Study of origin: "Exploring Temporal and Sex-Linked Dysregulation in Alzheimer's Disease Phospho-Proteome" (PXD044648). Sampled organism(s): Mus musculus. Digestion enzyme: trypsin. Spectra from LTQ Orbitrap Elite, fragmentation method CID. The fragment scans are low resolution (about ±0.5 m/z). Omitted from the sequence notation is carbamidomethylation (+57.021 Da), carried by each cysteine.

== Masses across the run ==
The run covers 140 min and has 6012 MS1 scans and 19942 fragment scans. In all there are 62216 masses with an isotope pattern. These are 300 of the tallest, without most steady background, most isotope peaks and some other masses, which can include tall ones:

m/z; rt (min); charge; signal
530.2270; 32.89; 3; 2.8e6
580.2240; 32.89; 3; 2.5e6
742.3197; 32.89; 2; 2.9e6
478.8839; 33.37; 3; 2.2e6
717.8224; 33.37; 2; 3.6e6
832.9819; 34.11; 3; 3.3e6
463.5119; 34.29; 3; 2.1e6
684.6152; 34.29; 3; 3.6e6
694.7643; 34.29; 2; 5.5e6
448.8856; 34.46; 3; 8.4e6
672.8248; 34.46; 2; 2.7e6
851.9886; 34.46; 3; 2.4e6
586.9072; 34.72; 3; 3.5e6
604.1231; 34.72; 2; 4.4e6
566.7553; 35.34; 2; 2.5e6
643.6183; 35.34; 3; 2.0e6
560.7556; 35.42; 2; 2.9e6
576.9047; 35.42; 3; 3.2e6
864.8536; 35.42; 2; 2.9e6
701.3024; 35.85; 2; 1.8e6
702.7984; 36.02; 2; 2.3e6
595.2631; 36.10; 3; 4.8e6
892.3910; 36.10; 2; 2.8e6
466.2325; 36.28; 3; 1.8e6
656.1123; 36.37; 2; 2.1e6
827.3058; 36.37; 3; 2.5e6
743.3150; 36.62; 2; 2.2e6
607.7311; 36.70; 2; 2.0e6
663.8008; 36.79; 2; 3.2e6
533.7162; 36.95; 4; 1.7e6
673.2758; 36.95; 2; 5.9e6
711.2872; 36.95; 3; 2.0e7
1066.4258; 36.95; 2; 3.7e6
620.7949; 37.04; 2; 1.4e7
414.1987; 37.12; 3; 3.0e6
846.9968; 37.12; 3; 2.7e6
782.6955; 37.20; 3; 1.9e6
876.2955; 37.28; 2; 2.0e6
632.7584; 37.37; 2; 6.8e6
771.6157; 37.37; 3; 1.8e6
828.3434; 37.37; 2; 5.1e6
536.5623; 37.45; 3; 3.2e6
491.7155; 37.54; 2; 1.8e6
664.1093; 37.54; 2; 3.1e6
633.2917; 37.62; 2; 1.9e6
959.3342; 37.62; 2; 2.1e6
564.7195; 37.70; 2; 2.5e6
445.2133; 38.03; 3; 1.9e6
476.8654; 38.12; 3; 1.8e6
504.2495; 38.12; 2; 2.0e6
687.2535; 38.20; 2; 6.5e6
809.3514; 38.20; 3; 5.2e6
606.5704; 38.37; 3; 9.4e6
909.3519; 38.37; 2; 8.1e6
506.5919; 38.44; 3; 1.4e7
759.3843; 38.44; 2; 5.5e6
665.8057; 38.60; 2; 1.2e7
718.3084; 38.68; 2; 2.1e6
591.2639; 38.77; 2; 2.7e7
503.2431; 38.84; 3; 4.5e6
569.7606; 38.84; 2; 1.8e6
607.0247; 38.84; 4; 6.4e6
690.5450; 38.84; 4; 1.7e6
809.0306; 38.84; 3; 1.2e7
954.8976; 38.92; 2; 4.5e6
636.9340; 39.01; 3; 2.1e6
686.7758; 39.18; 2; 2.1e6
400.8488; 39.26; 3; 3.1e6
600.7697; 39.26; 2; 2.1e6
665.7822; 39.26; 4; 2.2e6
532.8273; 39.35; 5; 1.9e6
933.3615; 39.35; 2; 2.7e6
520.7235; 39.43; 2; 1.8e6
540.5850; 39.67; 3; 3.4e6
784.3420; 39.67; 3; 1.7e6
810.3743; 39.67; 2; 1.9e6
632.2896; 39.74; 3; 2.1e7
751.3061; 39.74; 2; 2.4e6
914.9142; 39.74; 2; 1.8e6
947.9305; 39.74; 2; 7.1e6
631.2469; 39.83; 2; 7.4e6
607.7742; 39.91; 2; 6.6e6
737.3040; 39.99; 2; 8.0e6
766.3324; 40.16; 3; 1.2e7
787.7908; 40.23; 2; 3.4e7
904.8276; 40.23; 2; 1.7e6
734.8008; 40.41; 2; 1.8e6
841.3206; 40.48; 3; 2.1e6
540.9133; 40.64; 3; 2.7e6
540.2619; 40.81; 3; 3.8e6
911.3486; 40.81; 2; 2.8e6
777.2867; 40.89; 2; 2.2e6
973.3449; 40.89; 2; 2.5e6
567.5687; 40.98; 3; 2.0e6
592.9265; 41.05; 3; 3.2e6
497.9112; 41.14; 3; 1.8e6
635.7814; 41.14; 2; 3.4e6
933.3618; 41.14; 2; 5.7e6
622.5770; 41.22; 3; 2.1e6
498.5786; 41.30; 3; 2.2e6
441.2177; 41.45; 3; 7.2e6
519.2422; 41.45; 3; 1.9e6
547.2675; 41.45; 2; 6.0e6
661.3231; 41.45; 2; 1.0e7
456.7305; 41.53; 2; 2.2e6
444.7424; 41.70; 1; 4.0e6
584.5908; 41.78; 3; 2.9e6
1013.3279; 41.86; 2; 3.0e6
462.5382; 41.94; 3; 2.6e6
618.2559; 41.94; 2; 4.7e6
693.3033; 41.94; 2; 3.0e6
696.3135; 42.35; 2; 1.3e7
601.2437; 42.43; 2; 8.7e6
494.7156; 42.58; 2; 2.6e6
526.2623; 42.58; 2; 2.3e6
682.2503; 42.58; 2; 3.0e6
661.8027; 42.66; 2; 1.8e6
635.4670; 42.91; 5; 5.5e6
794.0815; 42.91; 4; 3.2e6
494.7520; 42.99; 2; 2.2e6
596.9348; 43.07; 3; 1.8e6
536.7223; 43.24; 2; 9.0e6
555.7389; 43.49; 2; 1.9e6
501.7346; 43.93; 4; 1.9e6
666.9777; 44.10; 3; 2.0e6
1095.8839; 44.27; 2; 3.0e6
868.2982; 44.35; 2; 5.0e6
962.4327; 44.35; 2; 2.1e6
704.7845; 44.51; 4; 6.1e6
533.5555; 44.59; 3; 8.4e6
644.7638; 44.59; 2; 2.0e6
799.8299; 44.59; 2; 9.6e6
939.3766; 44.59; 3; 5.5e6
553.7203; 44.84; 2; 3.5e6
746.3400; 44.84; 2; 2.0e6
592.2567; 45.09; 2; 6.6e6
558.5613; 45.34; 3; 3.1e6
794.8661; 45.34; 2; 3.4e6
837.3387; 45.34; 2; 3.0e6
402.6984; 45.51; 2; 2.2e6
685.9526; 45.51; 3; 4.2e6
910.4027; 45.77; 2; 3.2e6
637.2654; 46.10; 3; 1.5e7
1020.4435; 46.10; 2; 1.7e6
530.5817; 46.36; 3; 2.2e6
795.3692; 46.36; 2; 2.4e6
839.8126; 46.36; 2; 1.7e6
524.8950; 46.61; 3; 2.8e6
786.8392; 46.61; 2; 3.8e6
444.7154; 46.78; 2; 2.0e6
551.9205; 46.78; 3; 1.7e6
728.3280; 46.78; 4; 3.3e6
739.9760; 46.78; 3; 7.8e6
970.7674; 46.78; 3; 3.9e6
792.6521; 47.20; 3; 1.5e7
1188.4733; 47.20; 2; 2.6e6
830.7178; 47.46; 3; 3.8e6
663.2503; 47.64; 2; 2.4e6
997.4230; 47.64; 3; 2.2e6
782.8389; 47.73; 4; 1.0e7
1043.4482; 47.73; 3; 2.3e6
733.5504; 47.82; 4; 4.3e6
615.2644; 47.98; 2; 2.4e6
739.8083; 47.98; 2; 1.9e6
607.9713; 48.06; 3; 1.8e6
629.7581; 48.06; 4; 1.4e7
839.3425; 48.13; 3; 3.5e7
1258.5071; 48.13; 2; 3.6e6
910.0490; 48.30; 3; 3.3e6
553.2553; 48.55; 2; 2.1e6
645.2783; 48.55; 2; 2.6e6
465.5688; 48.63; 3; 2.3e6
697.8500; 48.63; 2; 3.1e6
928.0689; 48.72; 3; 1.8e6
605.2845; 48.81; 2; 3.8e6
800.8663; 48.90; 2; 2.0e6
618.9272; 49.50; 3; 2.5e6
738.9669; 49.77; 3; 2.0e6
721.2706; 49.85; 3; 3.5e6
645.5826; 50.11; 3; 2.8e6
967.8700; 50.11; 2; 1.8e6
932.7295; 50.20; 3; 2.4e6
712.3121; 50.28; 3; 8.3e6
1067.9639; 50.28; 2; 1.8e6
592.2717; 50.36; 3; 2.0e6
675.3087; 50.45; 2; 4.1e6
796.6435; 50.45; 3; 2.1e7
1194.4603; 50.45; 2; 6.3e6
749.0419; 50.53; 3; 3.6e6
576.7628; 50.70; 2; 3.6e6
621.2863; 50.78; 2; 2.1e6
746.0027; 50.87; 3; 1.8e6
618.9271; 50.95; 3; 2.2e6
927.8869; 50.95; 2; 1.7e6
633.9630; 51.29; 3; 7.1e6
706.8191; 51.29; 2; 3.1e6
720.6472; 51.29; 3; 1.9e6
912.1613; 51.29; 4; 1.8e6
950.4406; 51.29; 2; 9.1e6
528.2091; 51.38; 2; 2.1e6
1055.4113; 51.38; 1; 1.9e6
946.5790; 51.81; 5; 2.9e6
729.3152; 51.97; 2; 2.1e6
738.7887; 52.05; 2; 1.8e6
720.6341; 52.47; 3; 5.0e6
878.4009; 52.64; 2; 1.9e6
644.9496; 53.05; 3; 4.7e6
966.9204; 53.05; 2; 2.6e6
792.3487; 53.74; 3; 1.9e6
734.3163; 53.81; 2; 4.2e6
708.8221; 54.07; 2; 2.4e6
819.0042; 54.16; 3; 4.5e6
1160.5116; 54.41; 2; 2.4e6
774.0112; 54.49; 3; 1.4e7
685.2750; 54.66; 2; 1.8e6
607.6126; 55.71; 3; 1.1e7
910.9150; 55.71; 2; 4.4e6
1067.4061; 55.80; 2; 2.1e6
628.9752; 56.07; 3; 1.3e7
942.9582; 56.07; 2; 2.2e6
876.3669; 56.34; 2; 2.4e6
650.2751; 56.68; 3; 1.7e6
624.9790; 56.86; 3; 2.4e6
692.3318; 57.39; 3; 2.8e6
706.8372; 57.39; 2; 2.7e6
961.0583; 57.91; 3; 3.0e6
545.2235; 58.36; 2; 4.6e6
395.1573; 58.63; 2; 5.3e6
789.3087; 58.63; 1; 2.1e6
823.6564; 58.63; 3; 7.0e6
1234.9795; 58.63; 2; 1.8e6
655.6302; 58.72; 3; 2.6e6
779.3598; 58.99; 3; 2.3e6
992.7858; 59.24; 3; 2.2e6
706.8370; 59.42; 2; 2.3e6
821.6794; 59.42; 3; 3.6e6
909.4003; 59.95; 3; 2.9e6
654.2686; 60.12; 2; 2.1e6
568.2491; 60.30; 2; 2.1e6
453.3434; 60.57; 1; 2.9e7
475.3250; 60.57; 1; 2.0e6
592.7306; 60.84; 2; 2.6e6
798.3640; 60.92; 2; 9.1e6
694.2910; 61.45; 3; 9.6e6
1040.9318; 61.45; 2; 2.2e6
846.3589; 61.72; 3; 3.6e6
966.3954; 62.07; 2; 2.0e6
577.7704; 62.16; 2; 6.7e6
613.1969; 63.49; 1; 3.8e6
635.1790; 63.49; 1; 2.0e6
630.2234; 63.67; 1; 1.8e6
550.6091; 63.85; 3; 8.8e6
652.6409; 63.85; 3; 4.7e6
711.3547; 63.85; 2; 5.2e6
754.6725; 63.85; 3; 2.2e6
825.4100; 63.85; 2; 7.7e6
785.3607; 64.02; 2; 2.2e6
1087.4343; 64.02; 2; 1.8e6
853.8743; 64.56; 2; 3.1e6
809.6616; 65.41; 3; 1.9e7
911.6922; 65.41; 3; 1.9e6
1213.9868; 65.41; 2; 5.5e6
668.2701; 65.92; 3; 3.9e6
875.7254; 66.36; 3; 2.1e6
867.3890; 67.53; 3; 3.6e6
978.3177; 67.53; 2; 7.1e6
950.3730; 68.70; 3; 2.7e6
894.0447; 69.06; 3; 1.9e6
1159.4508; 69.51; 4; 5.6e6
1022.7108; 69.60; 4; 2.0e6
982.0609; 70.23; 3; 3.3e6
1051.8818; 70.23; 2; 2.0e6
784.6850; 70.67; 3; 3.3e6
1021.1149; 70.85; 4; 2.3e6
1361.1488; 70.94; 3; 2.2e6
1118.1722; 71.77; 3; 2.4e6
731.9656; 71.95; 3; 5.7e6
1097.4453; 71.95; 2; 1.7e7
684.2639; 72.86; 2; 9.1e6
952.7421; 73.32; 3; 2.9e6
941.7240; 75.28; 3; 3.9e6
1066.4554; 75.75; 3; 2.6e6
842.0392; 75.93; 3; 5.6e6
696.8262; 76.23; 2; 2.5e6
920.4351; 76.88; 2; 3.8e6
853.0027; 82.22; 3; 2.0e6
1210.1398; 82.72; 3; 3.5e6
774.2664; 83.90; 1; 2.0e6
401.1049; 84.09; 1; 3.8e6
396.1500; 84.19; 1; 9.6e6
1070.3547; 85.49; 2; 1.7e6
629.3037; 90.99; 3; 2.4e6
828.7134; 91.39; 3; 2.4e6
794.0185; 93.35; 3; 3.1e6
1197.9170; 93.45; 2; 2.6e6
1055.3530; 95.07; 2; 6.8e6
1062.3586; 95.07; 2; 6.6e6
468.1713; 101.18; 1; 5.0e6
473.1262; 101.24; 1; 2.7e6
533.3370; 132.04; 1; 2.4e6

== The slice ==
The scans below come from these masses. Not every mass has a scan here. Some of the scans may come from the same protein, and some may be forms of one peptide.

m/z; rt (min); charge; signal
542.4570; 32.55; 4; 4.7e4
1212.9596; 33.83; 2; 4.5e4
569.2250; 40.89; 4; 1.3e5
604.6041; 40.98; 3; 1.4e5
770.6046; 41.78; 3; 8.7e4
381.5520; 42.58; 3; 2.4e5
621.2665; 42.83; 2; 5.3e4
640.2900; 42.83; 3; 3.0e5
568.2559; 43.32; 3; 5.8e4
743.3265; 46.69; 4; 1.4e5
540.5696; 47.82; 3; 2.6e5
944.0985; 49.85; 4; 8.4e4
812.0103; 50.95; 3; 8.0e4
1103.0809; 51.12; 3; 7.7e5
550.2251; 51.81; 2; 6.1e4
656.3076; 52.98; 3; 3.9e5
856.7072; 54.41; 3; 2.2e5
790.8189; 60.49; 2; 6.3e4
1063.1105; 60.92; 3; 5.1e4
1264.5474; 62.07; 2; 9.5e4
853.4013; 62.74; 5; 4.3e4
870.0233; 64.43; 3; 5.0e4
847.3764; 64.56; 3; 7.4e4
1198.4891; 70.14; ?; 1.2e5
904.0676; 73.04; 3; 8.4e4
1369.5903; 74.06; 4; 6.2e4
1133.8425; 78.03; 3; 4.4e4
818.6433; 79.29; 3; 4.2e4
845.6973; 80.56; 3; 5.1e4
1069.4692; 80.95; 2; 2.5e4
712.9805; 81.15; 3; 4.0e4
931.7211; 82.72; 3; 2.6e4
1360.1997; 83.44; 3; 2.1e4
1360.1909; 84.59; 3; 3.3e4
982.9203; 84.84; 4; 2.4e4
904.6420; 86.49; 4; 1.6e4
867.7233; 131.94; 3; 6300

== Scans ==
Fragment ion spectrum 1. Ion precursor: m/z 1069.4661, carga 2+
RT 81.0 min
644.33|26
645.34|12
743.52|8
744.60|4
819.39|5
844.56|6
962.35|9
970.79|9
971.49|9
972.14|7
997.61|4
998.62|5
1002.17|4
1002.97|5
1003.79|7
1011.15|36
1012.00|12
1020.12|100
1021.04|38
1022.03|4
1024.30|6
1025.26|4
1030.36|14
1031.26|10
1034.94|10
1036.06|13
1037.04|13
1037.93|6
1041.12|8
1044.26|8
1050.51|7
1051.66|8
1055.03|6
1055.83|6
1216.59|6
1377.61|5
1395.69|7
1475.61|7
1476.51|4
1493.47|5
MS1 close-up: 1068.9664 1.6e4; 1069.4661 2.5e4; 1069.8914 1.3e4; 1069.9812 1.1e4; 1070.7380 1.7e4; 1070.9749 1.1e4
What it could be: {"KS(ph)STVS(ph)EDVEATVPMLQR isolated at M+1": "10%", "KSS(ph)TVS(ph)EDVEATVPMLQR isolated at M+1": "10%", "KS(ph)S(ph)TVSEDVEATVPMLQR isolated at M+1": "10%"}
Positional isomers that this scan does not fully resolve.
Source protein: Volume-regulated anion channel subunit LRRC8A (Lrrc8a, Q80WG5), if the peptide is right
Assignments for the leading candidate: 644.33 -> y5, 743.52 -> y6, 844.56 -> y7, 1044.26 -> y9, 1493.47 -> b13, 1377.61 -> b12-NH3, 1395.69 -> b13-H3PO4, 1475.61 -> b13-H2O, 1020.12 -> precursor-H3PO4++, 645.34 -> y5 13C, 744.60 -> y6 13C

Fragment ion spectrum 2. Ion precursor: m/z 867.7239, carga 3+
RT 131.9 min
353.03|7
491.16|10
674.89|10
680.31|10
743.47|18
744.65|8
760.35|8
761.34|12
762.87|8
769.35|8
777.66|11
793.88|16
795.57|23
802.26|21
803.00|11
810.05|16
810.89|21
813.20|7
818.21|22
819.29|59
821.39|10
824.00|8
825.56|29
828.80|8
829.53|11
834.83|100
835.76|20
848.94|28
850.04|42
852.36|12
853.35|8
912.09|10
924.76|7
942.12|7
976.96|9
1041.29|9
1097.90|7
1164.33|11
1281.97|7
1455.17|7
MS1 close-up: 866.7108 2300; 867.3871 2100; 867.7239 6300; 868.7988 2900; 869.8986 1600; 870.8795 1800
What it could be: no confident match

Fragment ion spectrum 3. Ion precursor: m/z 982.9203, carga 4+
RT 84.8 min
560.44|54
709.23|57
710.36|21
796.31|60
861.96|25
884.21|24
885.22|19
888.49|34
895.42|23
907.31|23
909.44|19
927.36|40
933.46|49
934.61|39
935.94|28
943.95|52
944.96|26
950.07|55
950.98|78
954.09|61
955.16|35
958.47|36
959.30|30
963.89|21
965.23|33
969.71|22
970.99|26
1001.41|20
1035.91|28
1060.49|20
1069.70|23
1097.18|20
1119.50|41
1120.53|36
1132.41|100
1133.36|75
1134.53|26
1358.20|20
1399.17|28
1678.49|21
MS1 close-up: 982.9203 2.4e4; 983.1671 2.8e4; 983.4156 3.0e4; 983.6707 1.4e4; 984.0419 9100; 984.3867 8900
What it could be: {"LPQSGSQSSM(ox)IPS(ph)PPEDDEEEDNDEPLLSGFGDVSK": "55%"}
Source protein: Rab GTPase-activating protein 1 (Rabgap1, A2AWA9), if the peptide is right
Assignments: 709.23 -> y7, 796.31 -> y8, 909.44 -> y9, 1119.50 -> y11, 560.44 -> y11++, 1399.17 -> y25++, 1132.41 -> b11, 1001.41 -> b10-H2O, 958.47 -> precursor-H3PO4++++, 710.36 -> y7 13C, 1120.53 -> y11 13C, 1133.36 -> b11 13C

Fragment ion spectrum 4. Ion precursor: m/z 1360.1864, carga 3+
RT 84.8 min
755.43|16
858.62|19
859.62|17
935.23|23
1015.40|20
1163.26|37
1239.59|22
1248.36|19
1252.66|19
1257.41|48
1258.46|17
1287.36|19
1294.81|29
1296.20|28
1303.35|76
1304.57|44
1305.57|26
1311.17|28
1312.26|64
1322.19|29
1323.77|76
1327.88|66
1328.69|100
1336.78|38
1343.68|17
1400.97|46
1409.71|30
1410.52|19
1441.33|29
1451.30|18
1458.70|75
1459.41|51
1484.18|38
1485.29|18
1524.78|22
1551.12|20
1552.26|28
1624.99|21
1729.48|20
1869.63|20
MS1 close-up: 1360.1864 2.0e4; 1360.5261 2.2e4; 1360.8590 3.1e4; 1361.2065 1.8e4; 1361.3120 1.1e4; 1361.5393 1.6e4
What it could be: {"DAEEALDSFGGAPLDNSADDADADGPGDS(ph)GDGEDELEMTK": "25%", "DAEEALDSFGGAPLDNSADDADADGPGDSGDGEDELEMT(ph)K": "20%", "DAEEALDSFGGAPLDNS(ph)ADDADADGPGDSGDGEDELEMTK": "15%"}
Positional isomers that this scan does not fully resolve.
Source protein: Voltage-gated potassium channel KCNC1 (Kcnc1, P15388), if the peptide is right
Assignments for the leading candidate: 1296.20 -> y25++, 1458.70 -> y28++, 1551.12 -> y31++, 1624.99 -> y32++, 1163.26 -> b12, 1729.48 -> b35++, 1409.71 -> y28-H3PO4++ or y27++, 1327.88 -> precursor-H3PO4+++

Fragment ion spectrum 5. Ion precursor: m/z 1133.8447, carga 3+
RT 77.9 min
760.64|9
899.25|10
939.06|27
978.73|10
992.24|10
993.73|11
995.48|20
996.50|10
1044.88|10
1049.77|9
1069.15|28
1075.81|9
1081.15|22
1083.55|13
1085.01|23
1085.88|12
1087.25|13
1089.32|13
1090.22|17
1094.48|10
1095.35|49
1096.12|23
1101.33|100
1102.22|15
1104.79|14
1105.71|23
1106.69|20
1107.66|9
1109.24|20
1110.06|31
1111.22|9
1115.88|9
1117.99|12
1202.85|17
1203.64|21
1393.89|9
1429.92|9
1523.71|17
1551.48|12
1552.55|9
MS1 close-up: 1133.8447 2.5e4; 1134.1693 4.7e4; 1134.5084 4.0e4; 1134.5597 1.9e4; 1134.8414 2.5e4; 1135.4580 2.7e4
What it could be: {"ELLEEGPQVQPSSEPEVSSTQEDLFDQS(ph)SK": "20%", "ELLEEGPQVQPSSEPEVSSTQEDLFDQSS(ph)K": "20%"}
Positional isomers that this scan does not fully resolve.
Source protein: TP53-binding protein 1 (Tp53bp1, P70399), if the peptide is right
Assignments for the leading candidate: 1551.48 -> y13, 939.06 -> y16++, 1393.89 -> y25++, 995.48 -> b9, 1523.71 -> b14, 1090.22 -> y20-H3PO4++ or y19++, 1101.33 -> precursor-H3PO4+++, 996.50 -> b9 13C, 1552.55 -> y13 13C

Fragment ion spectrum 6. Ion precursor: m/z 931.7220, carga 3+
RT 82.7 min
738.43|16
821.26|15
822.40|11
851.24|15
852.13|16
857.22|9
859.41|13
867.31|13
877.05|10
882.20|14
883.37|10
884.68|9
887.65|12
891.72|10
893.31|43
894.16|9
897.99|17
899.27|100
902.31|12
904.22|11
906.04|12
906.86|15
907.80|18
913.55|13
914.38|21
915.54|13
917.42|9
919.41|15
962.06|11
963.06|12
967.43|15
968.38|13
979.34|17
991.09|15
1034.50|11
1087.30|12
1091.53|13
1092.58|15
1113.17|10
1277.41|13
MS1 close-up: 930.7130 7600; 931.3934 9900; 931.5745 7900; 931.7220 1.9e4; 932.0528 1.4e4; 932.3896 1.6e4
What it could be: {"ADES(ph)EDSPDSCKN(deam)GQLQILSDFEK": "60%"}
Source protein: Adhesion G protein-coupled receptor B2 (Adgrb2, Q8CGM1), if the peptide is right
Assignments: 979.34 -> y8, 1092.58 -> y9, 1277.41 -> y11, 884.68 -> y15++, 1091.53 -> y19++, 1113.17 -> b10, 907.80 -> b16++, 893.31 -> b8-H2O, 738.43 -> b14-H3PO4++ or y6, 851.24 -> y7 or b15++, 899.27 -> precursor-H3PO4+++, 894.16 -> b8-H2O 13C

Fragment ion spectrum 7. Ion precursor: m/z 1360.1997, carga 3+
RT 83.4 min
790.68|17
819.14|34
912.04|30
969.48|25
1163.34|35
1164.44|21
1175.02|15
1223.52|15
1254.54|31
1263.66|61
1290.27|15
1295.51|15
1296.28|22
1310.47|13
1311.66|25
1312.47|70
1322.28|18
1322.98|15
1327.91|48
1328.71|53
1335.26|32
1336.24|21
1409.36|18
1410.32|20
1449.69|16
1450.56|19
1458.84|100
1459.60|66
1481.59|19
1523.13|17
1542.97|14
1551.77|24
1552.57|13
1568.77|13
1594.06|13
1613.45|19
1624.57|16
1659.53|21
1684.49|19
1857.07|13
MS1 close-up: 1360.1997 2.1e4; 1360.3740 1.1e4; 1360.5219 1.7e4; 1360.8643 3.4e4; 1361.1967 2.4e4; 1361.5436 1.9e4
What it could be: {"DAEEALDSFGGAPLDNS(ph)ADDADADGPGDSGDGEDELEMTK": "85%"}
Source protein: Voltage-gated potassium channel KCNC1 (Kcnc1, P15388)
Assignments: 1223.52 -> y11, 1310.47 -> y12, 819.14 -> y16++, 912.04 -> y18++, 969.48 -> y19++, 1296.28 -> y25++, 1410.32 -> y27++, 1458.84 -> y28++, 1624.57 -> y32++, 1163.34 -> b12, 1542.97 -> b32++, 1449.69 -> y28-H2O++, 1290.27 -> b26-H2O++, 1327.91 -> precursor-H3PO4+++

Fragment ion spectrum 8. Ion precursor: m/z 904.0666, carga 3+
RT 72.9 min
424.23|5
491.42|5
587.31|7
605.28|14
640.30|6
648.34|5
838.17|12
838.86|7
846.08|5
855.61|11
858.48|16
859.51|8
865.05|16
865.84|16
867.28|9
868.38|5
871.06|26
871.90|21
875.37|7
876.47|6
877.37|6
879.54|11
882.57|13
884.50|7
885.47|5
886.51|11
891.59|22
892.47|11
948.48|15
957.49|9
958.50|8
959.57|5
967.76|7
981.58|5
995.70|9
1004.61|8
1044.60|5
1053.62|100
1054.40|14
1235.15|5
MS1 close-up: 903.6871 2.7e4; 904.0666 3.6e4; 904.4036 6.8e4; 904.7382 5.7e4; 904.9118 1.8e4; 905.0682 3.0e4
What it could be: {"GAIYSIPISEDGGGGS(ph)STPEDPAEAPR": "30%", "GAIYSIPISEDGGGGSST(ph)PEDPAEAPR": "30%", "GAIYSIPISEDGGGGSS(ph)TPEDPAEAPR": "25%"}
Positional isomers that this scan does not fully resolve.
Source protein: Brevican core protein (Bcan, Q61361)
Assignments for the leading candidate: 640.30 -> y6, 981.58 -> y9, 491.42 -> y9++, 948.48 -> y19++, 1053.62 -> y21++, 1235.15 -> y24++, 605.28 -> b6, 867.28 -> y8-NH3, 648.34 -> y13-H3PO4++, 1004.61 -> y21-H3PO4++, 1044.60 -> y21-H2O++, 587.31 -> b6-H2O, 865.05 -> b19-H3PO4++, 868.38 -> y8-NH3 13C

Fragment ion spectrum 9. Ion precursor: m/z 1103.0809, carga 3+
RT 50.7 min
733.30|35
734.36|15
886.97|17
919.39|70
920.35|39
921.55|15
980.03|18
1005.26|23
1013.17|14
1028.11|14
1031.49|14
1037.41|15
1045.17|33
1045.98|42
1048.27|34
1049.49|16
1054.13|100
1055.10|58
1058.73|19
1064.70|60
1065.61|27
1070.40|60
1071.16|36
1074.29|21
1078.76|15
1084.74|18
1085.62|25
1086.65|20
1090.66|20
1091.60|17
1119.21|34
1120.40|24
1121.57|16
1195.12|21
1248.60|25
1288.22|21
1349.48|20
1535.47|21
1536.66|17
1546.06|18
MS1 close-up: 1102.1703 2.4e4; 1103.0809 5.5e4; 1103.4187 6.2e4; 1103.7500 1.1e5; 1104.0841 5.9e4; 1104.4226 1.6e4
What it could be: {"EGSS(ph)EKDEGEQEEEEGETEAEGEGEEAEAK": "45%", "EGS(ph)SEKDEGEQEEEEGETEAEGEGEEAEAK": "45%"}
Positional isomers that this scan does not fully resolve.
Source protein: Neurofilament medium polypeptide (Nefm, P08553)
Assignments for the leading candidate: 733.30 -> y7, 919.39 -> y9, 1048.27 -> y10, 1119.21 -> y11, 1349.48 -> y13, 1535.47 -> y15, 1090.66 -> y20++, 886.97 -> b15++, 980.03 -> b17++, 1195.12 -> b21++, 1288.22 -> b23++, 1045.98 -> b19-H3PO4++, 1070.40 -> precursor-H3PO4+++, 734.36 -> y7 13C, 920.35 -> y9 13C, 1120.40 -> y11 13C, 1536.66 -> y15 13C

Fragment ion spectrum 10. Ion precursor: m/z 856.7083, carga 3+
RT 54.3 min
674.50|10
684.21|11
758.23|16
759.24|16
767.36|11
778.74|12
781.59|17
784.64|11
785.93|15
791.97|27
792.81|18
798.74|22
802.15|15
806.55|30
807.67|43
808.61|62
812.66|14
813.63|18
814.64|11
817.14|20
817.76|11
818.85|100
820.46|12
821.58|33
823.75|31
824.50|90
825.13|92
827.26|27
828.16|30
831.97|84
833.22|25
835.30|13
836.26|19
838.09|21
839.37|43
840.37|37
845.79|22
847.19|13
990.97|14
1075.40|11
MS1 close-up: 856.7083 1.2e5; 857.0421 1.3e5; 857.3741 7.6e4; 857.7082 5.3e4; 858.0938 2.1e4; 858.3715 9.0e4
What it could be: no confident match

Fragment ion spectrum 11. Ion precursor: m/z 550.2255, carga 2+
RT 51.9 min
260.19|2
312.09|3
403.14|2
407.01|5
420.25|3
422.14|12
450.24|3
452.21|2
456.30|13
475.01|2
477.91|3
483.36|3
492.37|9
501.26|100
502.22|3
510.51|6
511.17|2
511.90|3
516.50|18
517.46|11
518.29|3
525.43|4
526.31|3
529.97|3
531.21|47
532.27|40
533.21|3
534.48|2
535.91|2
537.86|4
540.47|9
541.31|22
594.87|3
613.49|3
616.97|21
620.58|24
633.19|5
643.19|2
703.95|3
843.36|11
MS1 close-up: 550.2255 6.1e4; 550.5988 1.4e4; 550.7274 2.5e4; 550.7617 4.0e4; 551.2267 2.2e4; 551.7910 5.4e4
What it could be: {"STVAS(ph)MMHR": "90%", "S(ph)TVASMMHR": "5%"}
Positional isomers that this scan does not fully resolve.
Source protein: Calcium/calmodulin-dependent protein kinase type II subunit beta (Camk2b, P28652) (or a close relative)
Assignments for the leading candidate: 312.09 -> y2, 456.30 -> y7++, 643.19 -> y5-H3PO4, 260.19 -> a3, 501.26 -> precursor-H3PO4++, 541.31 -> precursor-H2O++

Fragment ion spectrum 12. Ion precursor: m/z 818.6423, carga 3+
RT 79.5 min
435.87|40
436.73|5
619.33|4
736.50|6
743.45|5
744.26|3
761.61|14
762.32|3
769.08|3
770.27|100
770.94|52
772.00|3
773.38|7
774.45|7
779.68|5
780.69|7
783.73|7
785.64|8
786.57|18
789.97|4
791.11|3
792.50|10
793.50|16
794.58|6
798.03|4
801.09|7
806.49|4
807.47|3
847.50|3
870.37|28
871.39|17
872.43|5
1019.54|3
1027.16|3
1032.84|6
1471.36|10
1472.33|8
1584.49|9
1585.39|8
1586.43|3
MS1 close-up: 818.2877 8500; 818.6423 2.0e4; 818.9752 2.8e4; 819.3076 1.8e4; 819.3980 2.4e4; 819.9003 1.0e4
What it could be: {"YAGLDDT(ph)DS(ph)EDELPPGWEER": "65%", "Y(ph)AGLDDTDS(ph)EDELPPGWEER": "20%"}
Positional isomers that this scan does not fully resolve.
Source protein: WW domain-containing oxidoreductase (Wwox, Q91WL8)
Assignments for the leading candidate: 619.33 -> y4, 773.38 -> y6, 870.37 -> y7, 435.87 -> y7++, 762.32 -> y12++, 1471.36 -> b12, 736.50 -> b12++, 1584.49 -> b13, 770.94 -> y13-H3PO4++, 1032.84 -> y17-H3PO4++, 783.73 -> b13-H2O++, 792.50 -> b14-H3PO4++, 1027.16 -> b18-H3PO4++, 871.39 -> y7 13C, 1472.33 -> b12 13C, 1585.39 -> b13 13C

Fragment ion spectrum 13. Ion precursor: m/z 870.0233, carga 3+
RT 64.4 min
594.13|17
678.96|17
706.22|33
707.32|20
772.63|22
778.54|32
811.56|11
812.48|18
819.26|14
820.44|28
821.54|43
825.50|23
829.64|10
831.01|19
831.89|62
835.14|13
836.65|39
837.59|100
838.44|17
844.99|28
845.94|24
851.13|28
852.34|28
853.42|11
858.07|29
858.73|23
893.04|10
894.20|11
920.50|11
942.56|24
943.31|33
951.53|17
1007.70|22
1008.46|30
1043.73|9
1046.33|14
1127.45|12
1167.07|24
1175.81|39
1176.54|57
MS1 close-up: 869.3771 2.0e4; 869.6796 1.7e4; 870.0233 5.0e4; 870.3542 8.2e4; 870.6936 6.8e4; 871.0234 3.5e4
What it could be: {"GSLPPAALES(ph)SDS(ph)TNTTIEDEDAK": "15%", "GSLPPAALESS(ph)DS(ph)TNTTIEDEDAK": "15%", "GSLPPAALES(ph)S(ph)DSTNTTIEDEDAK": "10%", "GSLPPAALESS(ph)DST(ph)NTTIEDEDAK": "10%"}
Positional isomers that this scan does not fully resolve.
Source protein: a variant or close relative of Calcium/calmodulin-dependent protein kinase type II subunit beta (Camk2b, P28652), if the peptide is right
Assignments for the leading candidate: 706.22 -> y6, 819.26 -> y7, 920.50 -> y8, 951.53 -> y16++, 1043.73 -> y18++, 1127.45 -> y20++, 1175.81 -> y21++, 844.99 -> b16++, 594.13 -> b7 or b12-H2O++, 837.59 -> precursor-H3PO4+++

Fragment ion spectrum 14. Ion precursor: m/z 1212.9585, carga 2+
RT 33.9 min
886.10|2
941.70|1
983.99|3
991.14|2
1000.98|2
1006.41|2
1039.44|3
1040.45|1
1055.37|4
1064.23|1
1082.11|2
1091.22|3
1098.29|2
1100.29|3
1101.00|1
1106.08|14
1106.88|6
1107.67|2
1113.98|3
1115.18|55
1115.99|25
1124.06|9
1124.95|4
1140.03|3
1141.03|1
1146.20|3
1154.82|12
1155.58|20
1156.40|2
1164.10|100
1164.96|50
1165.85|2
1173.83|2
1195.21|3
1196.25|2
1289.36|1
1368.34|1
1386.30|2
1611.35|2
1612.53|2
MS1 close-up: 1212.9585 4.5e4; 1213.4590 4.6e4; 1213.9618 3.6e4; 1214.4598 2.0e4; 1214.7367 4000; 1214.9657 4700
What it could be: {"AEEEGGS(ph)EEEGSDRS(ph)PQESKK": "40%", "AEEEGGSEEEGS(ph)DRS(ph)PQESKK": "25%", "AEEEGGS(ph)EEEGSDRSPQES(ph)KK": "10%", "AEEEGGSEEEGS(ph)DRSPQES(ph)KK": "5%"}
Positional isomers that this scan does not fully resolve.
Source protein: Neurofilament medium polypeptide (Nefm, P08553)
Assignments for the leading candidate: 1039.44 -> y8, 1154.82 -> y9, 1386.30 -> b13, 1611.35 -> b15-H3PO4, 1164.10 -> precursor-H3PO4++, 1040.45 -> y8 13C, 1612.53 -> b15-H3PO4 13C

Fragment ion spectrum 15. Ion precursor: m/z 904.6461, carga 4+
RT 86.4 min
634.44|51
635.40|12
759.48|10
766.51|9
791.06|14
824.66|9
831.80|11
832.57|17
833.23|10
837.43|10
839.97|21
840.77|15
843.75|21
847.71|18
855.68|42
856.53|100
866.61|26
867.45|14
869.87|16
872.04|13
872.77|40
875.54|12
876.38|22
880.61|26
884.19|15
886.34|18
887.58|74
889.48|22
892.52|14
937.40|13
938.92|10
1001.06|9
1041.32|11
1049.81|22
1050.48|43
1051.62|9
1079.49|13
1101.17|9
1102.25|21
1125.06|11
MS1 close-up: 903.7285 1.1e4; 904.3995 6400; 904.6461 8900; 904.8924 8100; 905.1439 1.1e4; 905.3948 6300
What it could be: {"LIPLDEECAMDETPYVETLEPGGSGGS(ph)PDGAGGSK": "30%", "LIPLDEECAMDETPYVETLEPGGSGGSPDGAGGS(ph)K": "15%", "LIPLDEECAMDETPYVETLEPGGS(ph)GGSPDGAGGSK": "10%", "GLSLM(ox)SSQGSVDSDHLGYDGGSSGSDSEGPGETLGEK": "5%"}
Source protein: Serine/threonine-protein phosphatase 1 regulatory subunit 10 (Ppp1r10, Q80W00), if the peptide is right
Assignments for the leading candidate: 634.44 -> y15++

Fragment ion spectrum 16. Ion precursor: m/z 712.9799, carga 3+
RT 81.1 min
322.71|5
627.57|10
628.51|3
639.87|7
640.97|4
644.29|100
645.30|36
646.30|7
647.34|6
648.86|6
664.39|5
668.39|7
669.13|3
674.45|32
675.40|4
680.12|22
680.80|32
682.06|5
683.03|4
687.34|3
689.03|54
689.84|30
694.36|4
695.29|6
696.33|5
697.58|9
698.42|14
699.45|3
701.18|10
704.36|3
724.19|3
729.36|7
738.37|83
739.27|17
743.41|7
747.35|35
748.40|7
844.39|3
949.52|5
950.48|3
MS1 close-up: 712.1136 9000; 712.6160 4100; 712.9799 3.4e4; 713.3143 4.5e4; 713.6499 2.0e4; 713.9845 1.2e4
What it could be: {"KS(ph)S(ph)TVSEDVEATVPMLQR": "15%", "KSS(ph)TVS(ph)EDVEATVPMLQR": "10%", "KS(ph)STVS(ph)EDVEATVPMLQR": "10%", "KS(ph)ST(ph)VSEDVEATVPMLQR": "5%"}
Positional isomers that this scan does not fully resolve.
Source protein: Volume-regulated anion channel subunit LRRC8A (Lrrc8a, Q80WG5), if the peptide is right
Assignments for the leading candidate: 644.29 -> y5, 322.71 -> y5++, 743.41 -> y6, 844.39 -> y7, 694.36 -> y12++, 697.58 -> b12++, 747.35 -> b13++, 648.86 -> b12-H3PO4++, 689.03 -> b12-H2O++, 680.80 -> precursor-H3PO4+++, 645.30 -> y5 13C

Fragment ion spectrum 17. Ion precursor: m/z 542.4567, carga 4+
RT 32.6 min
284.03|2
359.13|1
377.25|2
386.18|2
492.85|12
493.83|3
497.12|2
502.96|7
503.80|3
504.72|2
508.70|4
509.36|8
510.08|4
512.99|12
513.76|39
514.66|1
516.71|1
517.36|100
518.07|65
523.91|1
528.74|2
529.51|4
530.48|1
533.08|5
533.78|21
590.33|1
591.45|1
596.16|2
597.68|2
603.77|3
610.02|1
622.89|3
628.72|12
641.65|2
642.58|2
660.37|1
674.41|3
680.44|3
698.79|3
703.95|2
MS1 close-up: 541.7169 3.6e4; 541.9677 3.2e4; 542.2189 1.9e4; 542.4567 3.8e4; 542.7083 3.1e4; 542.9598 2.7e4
What it could be: {"KDDSHSAEDS(ph)EDEKDDHK": "35%", "KDDS(ph)HSAEDSEDEKDDHK": "30%", "KDDSHS(ph)AEDSEDEKDDHK": "30%"}
Positional isomers that this scan does not fully resolve.
Source protein: Nuclear ubiquitous casein and cyclin-dependent kinase substrate 1 (Nucks1, Q80XU3)
Assignments for the leading candidate: 284.03 -> y2, 492.85 -> b9++, 698.79 -> b12++, 628.72 -> b16+++, 518.07 -> precursor-H3PO4++++

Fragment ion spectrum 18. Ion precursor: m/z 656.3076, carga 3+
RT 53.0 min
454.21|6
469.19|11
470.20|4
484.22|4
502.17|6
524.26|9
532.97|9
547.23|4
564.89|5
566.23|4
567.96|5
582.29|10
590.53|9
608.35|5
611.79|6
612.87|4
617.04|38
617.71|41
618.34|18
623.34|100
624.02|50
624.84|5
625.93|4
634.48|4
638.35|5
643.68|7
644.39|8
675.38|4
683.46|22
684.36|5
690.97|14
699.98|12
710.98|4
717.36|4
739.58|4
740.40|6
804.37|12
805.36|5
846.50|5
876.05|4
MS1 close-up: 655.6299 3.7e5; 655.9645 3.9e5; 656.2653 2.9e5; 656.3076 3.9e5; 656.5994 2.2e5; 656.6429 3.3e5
What it could be: {"SEDRPSS(ph)PQVSVAAVETK": "40%", "S(ph)EDRPSSPQVSVAAVETK": "30%", "SEDRPS(ph)SPQVSVAAVETK": "20%"}
Positional isomers that this scan does not fully resolve.
Source protein: TP53-binding protein 1 (Tp53bp1, P70399)
Assignments for the leading candidate: 547.23 -> y5, 618.34 -> y6, 717.36 -> y7, 804.37 -> y8, 564.89 -> y11++, 740.40 -> y14++, 876.05 -> y16++, 532.97 -> b9++, 582.29 -> b10++, 675.38 -> b12++, 710.98 -> b13++, 617.04 -> b11-H2O++, 623.34 -> precursor-H3PO4+++, 805.36 -> y8 13C

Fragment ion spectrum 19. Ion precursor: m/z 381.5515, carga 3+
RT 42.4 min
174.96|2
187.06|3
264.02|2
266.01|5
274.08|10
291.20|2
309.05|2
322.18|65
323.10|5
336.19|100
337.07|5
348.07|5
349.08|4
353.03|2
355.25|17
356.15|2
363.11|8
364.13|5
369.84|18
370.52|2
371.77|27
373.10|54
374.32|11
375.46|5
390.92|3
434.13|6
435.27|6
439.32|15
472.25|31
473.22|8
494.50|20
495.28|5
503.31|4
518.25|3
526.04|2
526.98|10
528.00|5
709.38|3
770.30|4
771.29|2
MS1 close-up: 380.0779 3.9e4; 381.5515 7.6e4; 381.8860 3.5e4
What it could be: {"GNVTRSRPQK": "45%"}
Source protein: Uncharacterized protein C9orf85 homolog (Q9CQ90), if the peptide is right
Assignments: 371.77 -> b4 or y3

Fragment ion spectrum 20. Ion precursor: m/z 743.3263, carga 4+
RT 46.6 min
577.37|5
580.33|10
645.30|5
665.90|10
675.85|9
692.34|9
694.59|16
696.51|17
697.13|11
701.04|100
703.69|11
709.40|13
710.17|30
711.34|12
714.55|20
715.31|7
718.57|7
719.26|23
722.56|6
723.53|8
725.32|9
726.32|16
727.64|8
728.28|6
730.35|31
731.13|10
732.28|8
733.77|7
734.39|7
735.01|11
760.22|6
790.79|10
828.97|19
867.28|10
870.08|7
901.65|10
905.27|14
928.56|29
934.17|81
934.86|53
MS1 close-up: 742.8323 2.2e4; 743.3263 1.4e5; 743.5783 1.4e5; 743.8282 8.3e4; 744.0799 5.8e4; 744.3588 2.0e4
What it could be: {"AVSNDNEDTNGDGVHEITSRDS(ph)PVHPK": "70%", "AVSNDNEDTNGDGVHEITS(ph)RDSPVHPK": "10%"}
Positional isomers that this scan does not fully resolve.
Source protein: Jouberin (Ahi1, Q8K3E5)
Assignments for the leading candidate: 577.37 -> y5, 723.53 -> y12++, 870.08 -> y15++, 934.17 -> y25+++, 730.35 -> b7, 645.30 -> b13++, 934.86 -> b18++, 726.32 -> y6-H2O

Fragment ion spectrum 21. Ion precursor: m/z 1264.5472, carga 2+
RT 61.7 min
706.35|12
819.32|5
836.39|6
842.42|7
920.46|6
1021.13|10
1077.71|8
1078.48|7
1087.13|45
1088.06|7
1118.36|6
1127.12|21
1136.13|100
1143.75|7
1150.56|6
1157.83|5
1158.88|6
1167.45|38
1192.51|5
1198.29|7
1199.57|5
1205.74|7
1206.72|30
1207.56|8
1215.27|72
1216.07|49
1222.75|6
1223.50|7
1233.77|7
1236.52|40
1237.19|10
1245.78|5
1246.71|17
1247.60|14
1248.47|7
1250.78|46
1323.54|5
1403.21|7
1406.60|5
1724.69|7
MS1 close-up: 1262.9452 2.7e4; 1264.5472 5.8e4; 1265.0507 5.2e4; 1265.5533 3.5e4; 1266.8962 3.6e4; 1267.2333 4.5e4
What it could be: {"GSLPPAALES(ph)SDSTNTTIEDEDAK": "40%", "GSLPPAALESS(ph)DSTNTTIEDEDAK": "40%", "GSLPPAALESSDS(ph)TNTTIEDEDAK": "5%"}
Positional isomers that this scan does not fully resolve.
Source protein: a variant or close relative of Calcium/calmodulin-dependent protein kinase type II subunit beta (Camk2b, P28652)
Assignments for the leading candidate: 706.35 -> y6, 819.32 -> y7, 920.46 -> y8, 1021.13 -> y9, 1236.52 -> y11, 1323.54 -> y12, 1136.13 -> y21++, 1192.51 -> y22++, 836.39 -> b9, 1205.74 -> b12, 1118.36 -> y10-NH3, 1087.13 -> y21-H3PO4++, 1127.12 -> y21-H2O++, 1143.75 -> y22-H3PO4++, 1724.69 -> b18-H3PO4, 1215.27 -> precursor-H3PO4++

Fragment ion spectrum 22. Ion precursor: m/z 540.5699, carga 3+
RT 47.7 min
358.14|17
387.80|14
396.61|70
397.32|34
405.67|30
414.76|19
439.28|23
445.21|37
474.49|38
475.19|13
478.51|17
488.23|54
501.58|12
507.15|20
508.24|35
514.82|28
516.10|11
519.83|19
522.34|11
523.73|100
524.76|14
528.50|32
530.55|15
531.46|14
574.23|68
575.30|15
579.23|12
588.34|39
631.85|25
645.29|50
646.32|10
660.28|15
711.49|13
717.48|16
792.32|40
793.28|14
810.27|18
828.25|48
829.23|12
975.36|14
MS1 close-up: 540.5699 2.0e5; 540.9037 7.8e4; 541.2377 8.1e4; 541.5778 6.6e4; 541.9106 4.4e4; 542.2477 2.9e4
What it could be: {"KDSGSS(ph)SVFAESPGGK": "55%", "KDSGS(ph)SSVFAESPGGK": "20%", "KDS(ph)GSSSVFAESPGGK": "20%"}
Positional isomers that this scan does not fully resolve.
Source protein: SRC kinase signaling inhibitor 1 (Srcin1, Q9QWI6)
Assignments for the leading candidate: 358.14 -> y4, 445.21 -> y5, 574.23 -> y6, 645.29 -> y7, 792.32 -> y8, 396.61 -> y8++, 475.19 -> b5, 828.25 -> b8, 414.76 -> b8++, 975.36 -> b9, 488.23 -> b9++, 523.73 -> b10++, 588.34 -> b11++, 631.85 -> b12++, 387.80 -> y8-H2O++, 810.27 -> b8-H2O, 405.67 -> b8-H2O++, 439.28 -> b9-H3PO4++, 514.82 -> b10-H2O++, 579.23 -> b11-H2O++, 660.28 -> b14-H3PO4++, 508.24 -> precursor-H3PO4+++, 575.30 -> y6 13C, 646.32 -> y7 13C, 793.28 -> y8 13C, 829.23 -> b8 13C

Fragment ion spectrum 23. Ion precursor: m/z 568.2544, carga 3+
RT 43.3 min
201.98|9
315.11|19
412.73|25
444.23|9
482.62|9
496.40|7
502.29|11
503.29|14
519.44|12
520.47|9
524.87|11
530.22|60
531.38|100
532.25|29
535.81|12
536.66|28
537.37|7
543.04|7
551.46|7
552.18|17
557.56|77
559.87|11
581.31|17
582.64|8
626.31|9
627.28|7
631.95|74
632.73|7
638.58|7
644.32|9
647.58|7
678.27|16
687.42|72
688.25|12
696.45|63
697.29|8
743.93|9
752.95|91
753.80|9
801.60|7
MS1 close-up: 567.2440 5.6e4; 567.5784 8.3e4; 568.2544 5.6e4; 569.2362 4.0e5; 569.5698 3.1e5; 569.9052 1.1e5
What it could be: {"(ac)-MAAAGS(ph)GGAGGPGPGPRGR": "55%"}
Source protein: Leishmanolysin-like peptidase (Lmln, Q8BMN4), if the peptide is right
Assignments: 696.45 -> y7, 444.23 -> b5, 687.42 -> b17-H3PO4++, 581.31 -> b14++ or y14-H3PO4++, 535.81 -> precursor-H3PO4+++, 697.29 -> y7 13C

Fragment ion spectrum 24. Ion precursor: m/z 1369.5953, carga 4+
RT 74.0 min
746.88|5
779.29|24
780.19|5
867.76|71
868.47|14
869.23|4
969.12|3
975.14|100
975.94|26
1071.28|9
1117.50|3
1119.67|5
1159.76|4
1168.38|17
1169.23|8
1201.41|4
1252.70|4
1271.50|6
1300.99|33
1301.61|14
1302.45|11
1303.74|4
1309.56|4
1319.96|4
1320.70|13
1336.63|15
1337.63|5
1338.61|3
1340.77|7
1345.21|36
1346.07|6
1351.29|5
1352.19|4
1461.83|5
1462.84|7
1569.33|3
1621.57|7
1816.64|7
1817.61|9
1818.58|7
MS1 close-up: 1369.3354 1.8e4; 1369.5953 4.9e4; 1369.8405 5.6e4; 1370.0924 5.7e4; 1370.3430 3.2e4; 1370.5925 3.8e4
What it could be: not identified

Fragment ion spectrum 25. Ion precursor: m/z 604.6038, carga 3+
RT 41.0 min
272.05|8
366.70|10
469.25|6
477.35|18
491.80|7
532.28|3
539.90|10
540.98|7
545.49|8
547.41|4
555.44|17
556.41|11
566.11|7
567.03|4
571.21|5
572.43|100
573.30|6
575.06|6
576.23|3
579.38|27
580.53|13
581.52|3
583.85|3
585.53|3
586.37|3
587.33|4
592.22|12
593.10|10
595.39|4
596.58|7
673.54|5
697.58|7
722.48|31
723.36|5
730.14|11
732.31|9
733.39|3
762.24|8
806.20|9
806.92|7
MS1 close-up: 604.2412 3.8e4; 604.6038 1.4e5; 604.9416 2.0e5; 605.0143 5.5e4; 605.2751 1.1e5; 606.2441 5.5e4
What it could be: {"LSSERDS(ph)PGAPQAGTMK": "80%"}
Source protein: Glutamate-rich protein 5 (Erich5, Q8K0S2), if the peptide is right
Assignments: 732.31 -> y7, 366.70 -> y7++, 806.20 -> y15++, 491.80 -> b10-H3PO4++, 572.43 -> precursor-H3PO4+++, 733.39 -> y7 13C

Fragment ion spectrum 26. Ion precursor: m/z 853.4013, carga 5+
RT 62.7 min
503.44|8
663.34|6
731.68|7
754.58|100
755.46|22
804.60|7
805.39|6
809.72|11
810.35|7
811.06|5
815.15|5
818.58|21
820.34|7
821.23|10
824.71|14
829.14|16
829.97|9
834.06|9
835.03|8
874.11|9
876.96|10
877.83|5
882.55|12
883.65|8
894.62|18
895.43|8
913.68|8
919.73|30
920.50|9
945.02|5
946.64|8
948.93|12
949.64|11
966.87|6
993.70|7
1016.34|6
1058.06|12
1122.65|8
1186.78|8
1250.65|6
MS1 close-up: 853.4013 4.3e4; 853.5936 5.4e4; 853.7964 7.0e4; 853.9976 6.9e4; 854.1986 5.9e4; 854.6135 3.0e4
What it could be: {"LSAGAAPSEES(ph)PERPVEPTEEQQQQPPTEDPQFLHQAK": "65%", "LSAGAAPS(ph)EESPERPVEPTEEQQQQPPTEDPQFLHQAK": "15%", "LS(ph)AGAAPSEESPERPVEPTEEQQQQPPTEDPQFLHQAK": "10%"}
Positional isomers that this scan does not fully resolve.
Source protein: Synapse-associated protein 1 (Syap1, Q9D5V6)
Assignments for the leading candidate: 754.58 -> y13++, 818.58 -> y14++, 882.55 -> y15++, 946.64 -> y16++, 894.62 -> b17++, 993.70 -> b19++, 1058.06 -> b20++, 1122.65 -> b21++, 1186.78 -> b22++, 1250.65 -> b23++, 834.06 -> precursor-H3PO4^5

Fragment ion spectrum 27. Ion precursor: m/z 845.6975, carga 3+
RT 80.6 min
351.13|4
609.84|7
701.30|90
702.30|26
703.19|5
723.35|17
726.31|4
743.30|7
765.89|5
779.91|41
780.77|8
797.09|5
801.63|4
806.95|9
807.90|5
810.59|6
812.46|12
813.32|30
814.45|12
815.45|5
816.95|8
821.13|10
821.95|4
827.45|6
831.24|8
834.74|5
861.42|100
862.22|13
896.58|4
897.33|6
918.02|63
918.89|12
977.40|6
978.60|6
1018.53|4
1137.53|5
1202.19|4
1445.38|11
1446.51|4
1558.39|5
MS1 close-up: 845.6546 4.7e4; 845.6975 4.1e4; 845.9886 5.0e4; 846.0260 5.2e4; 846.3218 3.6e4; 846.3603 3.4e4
What it could be: {"(pyro)-QNS(ph)ATERADS(ph)IEIYIPEAQTR": "60%", "(pyro)-QNS(ph)AT(ph)ERADSIEIYIPEAQTR": "20%", "(pyro)-QNSAT(ph)ERADS(ph)IEIYIPEAQTR": "10%"}
Positional isomers that this scan does not fully resolve.
Source protein: Disks large-associated protein 2 (Dlgap2, Q8BJ42)
Assignments for the leading candidate: 701.30 -> y6, 351.13 -> y6++, 977.40 -> y8, 1445.38 -> b12, 723.35 -> b12++, 1558.39 -> b13, 779.91 -> b13++, 861.42 -> b14++, 918.02 -> b15++, 609.84 -> b11-H3PO4++, 812.46 -> b14-H3PO4++, 813.32 -> precursor-H3PO4+++, 702.30 -> y6 13C, 1446.51 -> b12 13C

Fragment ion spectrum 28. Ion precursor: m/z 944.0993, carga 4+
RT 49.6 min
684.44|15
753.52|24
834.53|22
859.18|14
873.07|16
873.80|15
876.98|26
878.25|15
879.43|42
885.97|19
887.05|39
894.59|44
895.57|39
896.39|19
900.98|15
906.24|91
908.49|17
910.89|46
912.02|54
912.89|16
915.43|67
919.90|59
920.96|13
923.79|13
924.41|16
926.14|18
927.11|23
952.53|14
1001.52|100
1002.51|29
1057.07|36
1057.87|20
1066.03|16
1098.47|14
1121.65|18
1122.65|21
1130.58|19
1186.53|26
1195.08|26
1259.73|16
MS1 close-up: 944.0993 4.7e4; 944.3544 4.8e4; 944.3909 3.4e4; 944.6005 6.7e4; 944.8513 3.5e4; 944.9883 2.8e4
What it could be: {"EGSS(ph)EKDEGEQEEEEGET(ph)EAEGEGEEAEAKEEK": "45%", "EGS(ph)SEKDEGEQEEEEGET(ph)EAEGEGEEAEAKEEK": "45%"}
Positional isomers that this scan does not fully resolve.
Source protein: Neurofilament medium polypeptide (Nefm, P08553)
Assignments for the leading candidate: 753.52 -> y14++, 908.49 -> y16++, 1001.52 -> y18++, 1066.03 -> y19++, 1130.58 -> y20++, 1195.08 -> y21++, 1259.73 -> y22++, 887.05 -> b15++, 915.43 -> b16++, 952.53 -> y18-H3PO4++, 1121.65 -> b20-H3PO4++ or y20-H2O++, 919.90 -> precursor-H3PO4++++

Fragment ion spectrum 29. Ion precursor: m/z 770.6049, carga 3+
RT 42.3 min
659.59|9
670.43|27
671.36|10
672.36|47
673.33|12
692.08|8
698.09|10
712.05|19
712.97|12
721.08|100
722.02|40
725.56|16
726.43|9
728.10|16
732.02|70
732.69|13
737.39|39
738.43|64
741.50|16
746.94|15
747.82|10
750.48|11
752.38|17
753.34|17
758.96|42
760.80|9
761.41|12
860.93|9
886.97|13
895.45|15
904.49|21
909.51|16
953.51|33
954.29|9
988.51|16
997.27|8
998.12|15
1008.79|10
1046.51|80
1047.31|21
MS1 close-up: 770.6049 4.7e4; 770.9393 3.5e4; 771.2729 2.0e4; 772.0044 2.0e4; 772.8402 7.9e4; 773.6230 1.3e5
What it could be: {"AFGESSTESDEDEEEGCS(ph)HK": "20%", "AFGESS(ph)TESDEDEEEGCSHK": "20%", "AFGESSTES(ph)DEDEEEGCSHK": "10%", "AFGESST(ph)ESDEDEEEGCSHK": "5%"}
Positional isomers that this scan does not fully resolve.
Source protein: E3 ubiquitin-protein ligase PPP1R11 (Ppp1r11, Q8K1L5), if the peptide is right
Assignments for the leading candidate: 953.51 -> y16++, 1046.51 -> y18++, 738.43 -> precursor-H3PO4+++

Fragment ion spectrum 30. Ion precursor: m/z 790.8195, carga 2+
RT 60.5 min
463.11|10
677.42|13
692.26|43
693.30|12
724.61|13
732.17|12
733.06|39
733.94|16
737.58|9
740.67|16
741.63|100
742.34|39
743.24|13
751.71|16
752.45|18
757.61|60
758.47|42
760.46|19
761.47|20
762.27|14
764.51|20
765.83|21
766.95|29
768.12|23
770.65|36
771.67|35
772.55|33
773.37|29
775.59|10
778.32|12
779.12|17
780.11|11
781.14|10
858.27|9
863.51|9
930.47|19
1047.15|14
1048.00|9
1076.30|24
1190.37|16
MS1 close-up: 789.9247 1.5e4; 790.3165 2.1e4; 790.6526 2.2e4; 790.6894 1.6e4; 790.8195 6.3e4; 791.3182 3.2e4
What it could be: {"GGLYNSMDS(ph)LDSNK": "60%", "GGLYNS(ph)MDSLDSNK": "30%", "GGLYNSMDSLDS(ph)NK": "10%"}
Positional isomers that this scan does not fully resolve.
Source protein: Disks large-associated protein 2 (Dlgap2, Q8BJ42)
Assignments for the leading candidate: 463.11 -> y4, 858.27 -> y7, 1076.30 -> y9, 1190.37 -> y10, 677.42 -> y11++, 760.46 -> y7-H3PO4, 741.63 -> precursor-H3PO4++

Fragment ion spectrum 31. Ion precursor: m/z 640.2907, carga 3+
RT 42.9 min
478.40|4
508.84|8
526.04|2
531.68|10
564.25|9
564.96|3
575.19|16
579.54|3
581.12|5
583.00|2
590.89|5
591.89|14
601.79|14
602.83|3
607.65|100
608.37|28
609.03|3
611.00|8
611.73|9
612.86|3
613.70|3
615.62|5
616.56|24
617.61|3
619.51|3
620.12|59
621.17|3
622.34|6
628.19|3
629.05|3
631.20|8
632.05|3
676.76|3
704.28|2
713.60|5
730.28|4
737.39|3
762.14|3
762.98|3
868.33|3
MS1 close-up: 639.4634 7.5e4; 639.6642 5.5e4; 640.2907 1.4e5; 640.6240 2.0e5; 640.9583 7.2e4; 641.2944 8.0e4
What it could be: {"LDS(ph)PSRS(ph)PSKVEVTEK": "65%", "LDS(ph)PS(ph)RSPSKVEVTEK": "10%", "LDS(ph)PSRSPS(ph)KVEVTEK": "5%"}
Positional isomers that this scan does not fully resolve.
Source protein: Phospholipid transfer protein C2CD2L (C2cd2l, Q80X80)
Assignments for the leading candidate: 608.37 -> b10++, 609.03 -> b11-H3PO4++, 508.84 -> y9++ or y13+++, 607.65 -> precursor-H3PO4+++

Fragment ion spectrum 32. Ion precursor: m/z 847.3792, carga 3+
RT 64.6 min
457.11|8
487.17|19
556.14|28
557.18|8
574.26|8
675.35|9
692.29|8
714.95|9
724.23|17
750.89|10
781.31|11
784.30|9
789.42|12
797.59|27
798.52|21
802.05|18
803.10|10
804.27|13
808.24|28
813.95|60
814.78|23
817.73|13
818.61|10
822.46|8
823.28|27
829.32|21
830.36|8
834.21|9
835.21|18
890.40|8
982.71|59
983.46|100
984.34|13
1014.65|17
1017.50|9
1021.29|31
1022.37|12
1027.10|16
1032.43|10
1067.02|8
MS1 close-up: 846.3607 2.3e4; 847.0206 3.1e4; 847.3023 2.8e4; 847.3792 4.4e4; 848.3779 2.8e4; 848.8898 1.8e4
What it could be: {"LSPEEPAPEAPET(ph)PETPEAPGGSAV isolated at M+1": "55%", "LSPEEPAPEAPETPET(ph)PEAPGGSAV isolated at M+1": "20%"}
Positional isomers that this scan does not fully resolve.
Source protein: TSC22 domain family protein 3 (Tsc22d3, Q9Z2S7), if the peptide is right
Assignments for the leading candidate: 487.17 -> y6, 784.30 -> y9, 556.14 -> b5, 724.23 -> b7, 1021.29 -> b10, 714.95 -> b13++, 1027.10 -> b19++, 829.32 -> b16-H3PO4++, 813.95 -> precursor-H3PO4+++, 557.18 -> b5 13C, 1022.37 -> b10 13C

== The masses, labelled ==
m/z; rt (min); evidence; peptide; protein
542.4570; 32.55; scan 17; KDDSHSAEDS(ph)EDEKDDHK (site uncertain); Nucks1
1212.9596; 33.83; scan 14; AEEEGGS(ph)EEEGSDRS(ph)PQESKK (site uncertain); Nefm
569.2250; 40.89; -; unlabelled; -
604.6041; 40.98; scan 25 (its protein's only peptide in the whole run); LSSERDS(ph)PGAPQAGTMK (uncertain); Erich5, if the peptide is right (rests on one peptide)
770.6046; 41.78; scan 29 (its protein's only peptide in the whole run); AFGESSTESDEDEEEGCS(ph)HK (only a guess); Ppp1r11, if the peptide is right (rests on one peptide)
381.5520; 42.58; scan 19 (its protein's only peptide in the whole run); GNVTRSRPQK (only a guess); Uncharacterized protein C9orf85 homolog (Q9CQ90), if the peptide is right (rests on one peptide)
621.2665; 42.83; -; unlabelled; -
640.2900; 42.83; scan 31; LDS(ph)PSRS(ph)PSKVEVTEK (site uncertain); C2cd2l
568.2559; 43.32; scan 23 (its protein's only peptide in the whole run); (ac)-MAAAGS(ph)GGAGGPGPGPRGR (uncertain); Lmln, if the peptide is right (rests on one peptide)
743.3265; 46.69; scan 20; AVSNDNEDTNGDGVHEITSRDS(ph)PVHPK (site uncertain); Ahi1
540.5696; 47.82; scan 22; KDSGSS(ph)SVFAESPGGK (site uncertain); Srcin1
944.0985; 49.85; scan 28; EGSS(ph)EKDEGEQEEEEGET(ph)EAEGEGEEAEAKEEK (site uncertain); Nefm
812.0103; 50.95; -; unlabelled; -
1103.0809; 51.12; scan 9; EGSS(ph)EKDEGEQEEEEGETEAEGEGEEAEAK (site uncertain); Nefm
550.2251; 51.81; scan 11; STVAS(ph)MMHR (site uncertain); Camk2b (or a close relative)
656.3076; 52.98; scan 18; SEDRPSS(ph)PQVSVAAVETK (site uncertain); Tp53bp1
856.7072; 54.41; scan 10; unlabelled; -
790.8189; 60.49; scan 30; GGLYNSMDS(ph)LDSNK (site uncertain); Dlgap2
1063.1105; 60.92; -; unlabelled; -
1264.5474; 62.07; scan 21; GSLPPAALES(ph)SDSTNTTIEDEDAK (site uncertain); a variant or close relative of Camk2b
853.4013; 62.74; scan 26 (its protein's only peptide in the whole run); LSAGAAPSEES(ph)PERPVEPTEEQQQQPPTEDPQFLHQAK (site uncertain); Syap1 (rests on one peptide)
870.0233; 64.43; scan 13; GSLPPAALES(ph)SDS(ph)TNTTIEDEDAK (only a guess); a variant or close relative of Camk2b, if the peptide is right
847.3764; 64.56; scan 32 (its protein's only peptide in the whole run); LSPEEPAPEAPET(ph)PETPEAPGGSAV isolated at M+1 (uncertain); Tsc22d3, if the peptide is right (rests on one peptide)
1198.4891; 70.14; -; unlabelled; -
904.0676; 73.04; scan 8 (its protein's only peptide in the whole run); GAIYSIPISEDGGGGS(ph)STPEDPAEAPR (site uncertain); Bcan (rests on one peptide)
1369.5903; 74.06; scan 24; unlabelled; -
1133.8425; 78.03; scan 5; ELLEEGPQVQPSSEPEVSSTQEDLFDQS(ph)SK (only a guess); Tp53bp1, if the peptide is right
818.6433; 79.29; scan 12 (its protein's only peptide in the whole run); YAGLDDT(ph)DS(ph)EDELPPGWEER (site uncertain); Wwox (rests on one peptide)
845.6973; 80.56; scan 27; (pyro)-QNS(ph)ATERADS(ph)IEIYIPEAQTR (site uncertain); Dlgap2
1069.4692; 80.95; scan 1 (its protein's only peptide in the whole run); KS(ph)STVS(ph)EDVEATVPMLQR isolated at M+1 (only a guess); Lrrc8a, if the peptide is right (rests on one peptide)
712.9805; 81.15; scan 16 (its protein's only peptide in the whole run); KS(ph)S(ph)TVSEDVEATVPMLQR (only a guess); Lrrc8a, if the peptide is right (rests on one peptide)
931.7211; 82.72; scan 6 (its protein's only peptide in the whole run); ADES(ph)EDSPDSCKN(deam)GQLQILSDFEK (uncertain); Adgrb2, if the peptide is right (rests on one peptide)
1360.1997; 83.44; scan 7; DAEEALDSFGGAPLDNS(ph)ADDADADGPGDSGDGEDELEMTK; Kcnc1
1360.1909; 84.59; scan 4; DAEEALDSFGGAPLDNSADDADADGPGDS(ph)GDGEDELEMTK (only a guess); Kcnc1, if the peptide is right
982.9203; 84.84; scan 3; LPQSGSQSSM(ox)IPS(ph)PPEDDEEEDNDEPLLSGFGDVSK (uncertain); Rabgap1, if the peptide is right
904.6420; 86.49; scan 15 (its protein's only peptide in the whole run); LIPLDEECAMDETPYVETLEPGGSGGS(ph)PDGAGGSK (only a guess); Ppp1r10, if the peptide is right (rests on one peptide)
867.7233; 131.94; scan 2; unlabelled; -

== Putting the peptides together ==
- Scans 9, 14 and 28: 3 peptides of Neurofilament medium polypeptide (Nefm, P08553). These scans cover residues 548-580 and 709-729 of its 848 residues.
- Scans 11 and 21: 2 peptides of Calcium/calmodulin-dependent protein kinase type II subunit beta (Camk2b, P28652) or of its close relatives. Scan 13 may belong here too.
- Scans 27 and 30: 2 peptides of Disks large-associated protein 2 (Dlgap2, Q8BJ42). These scans cover residues 662-675 and 1038-1058 of its 1059 residues.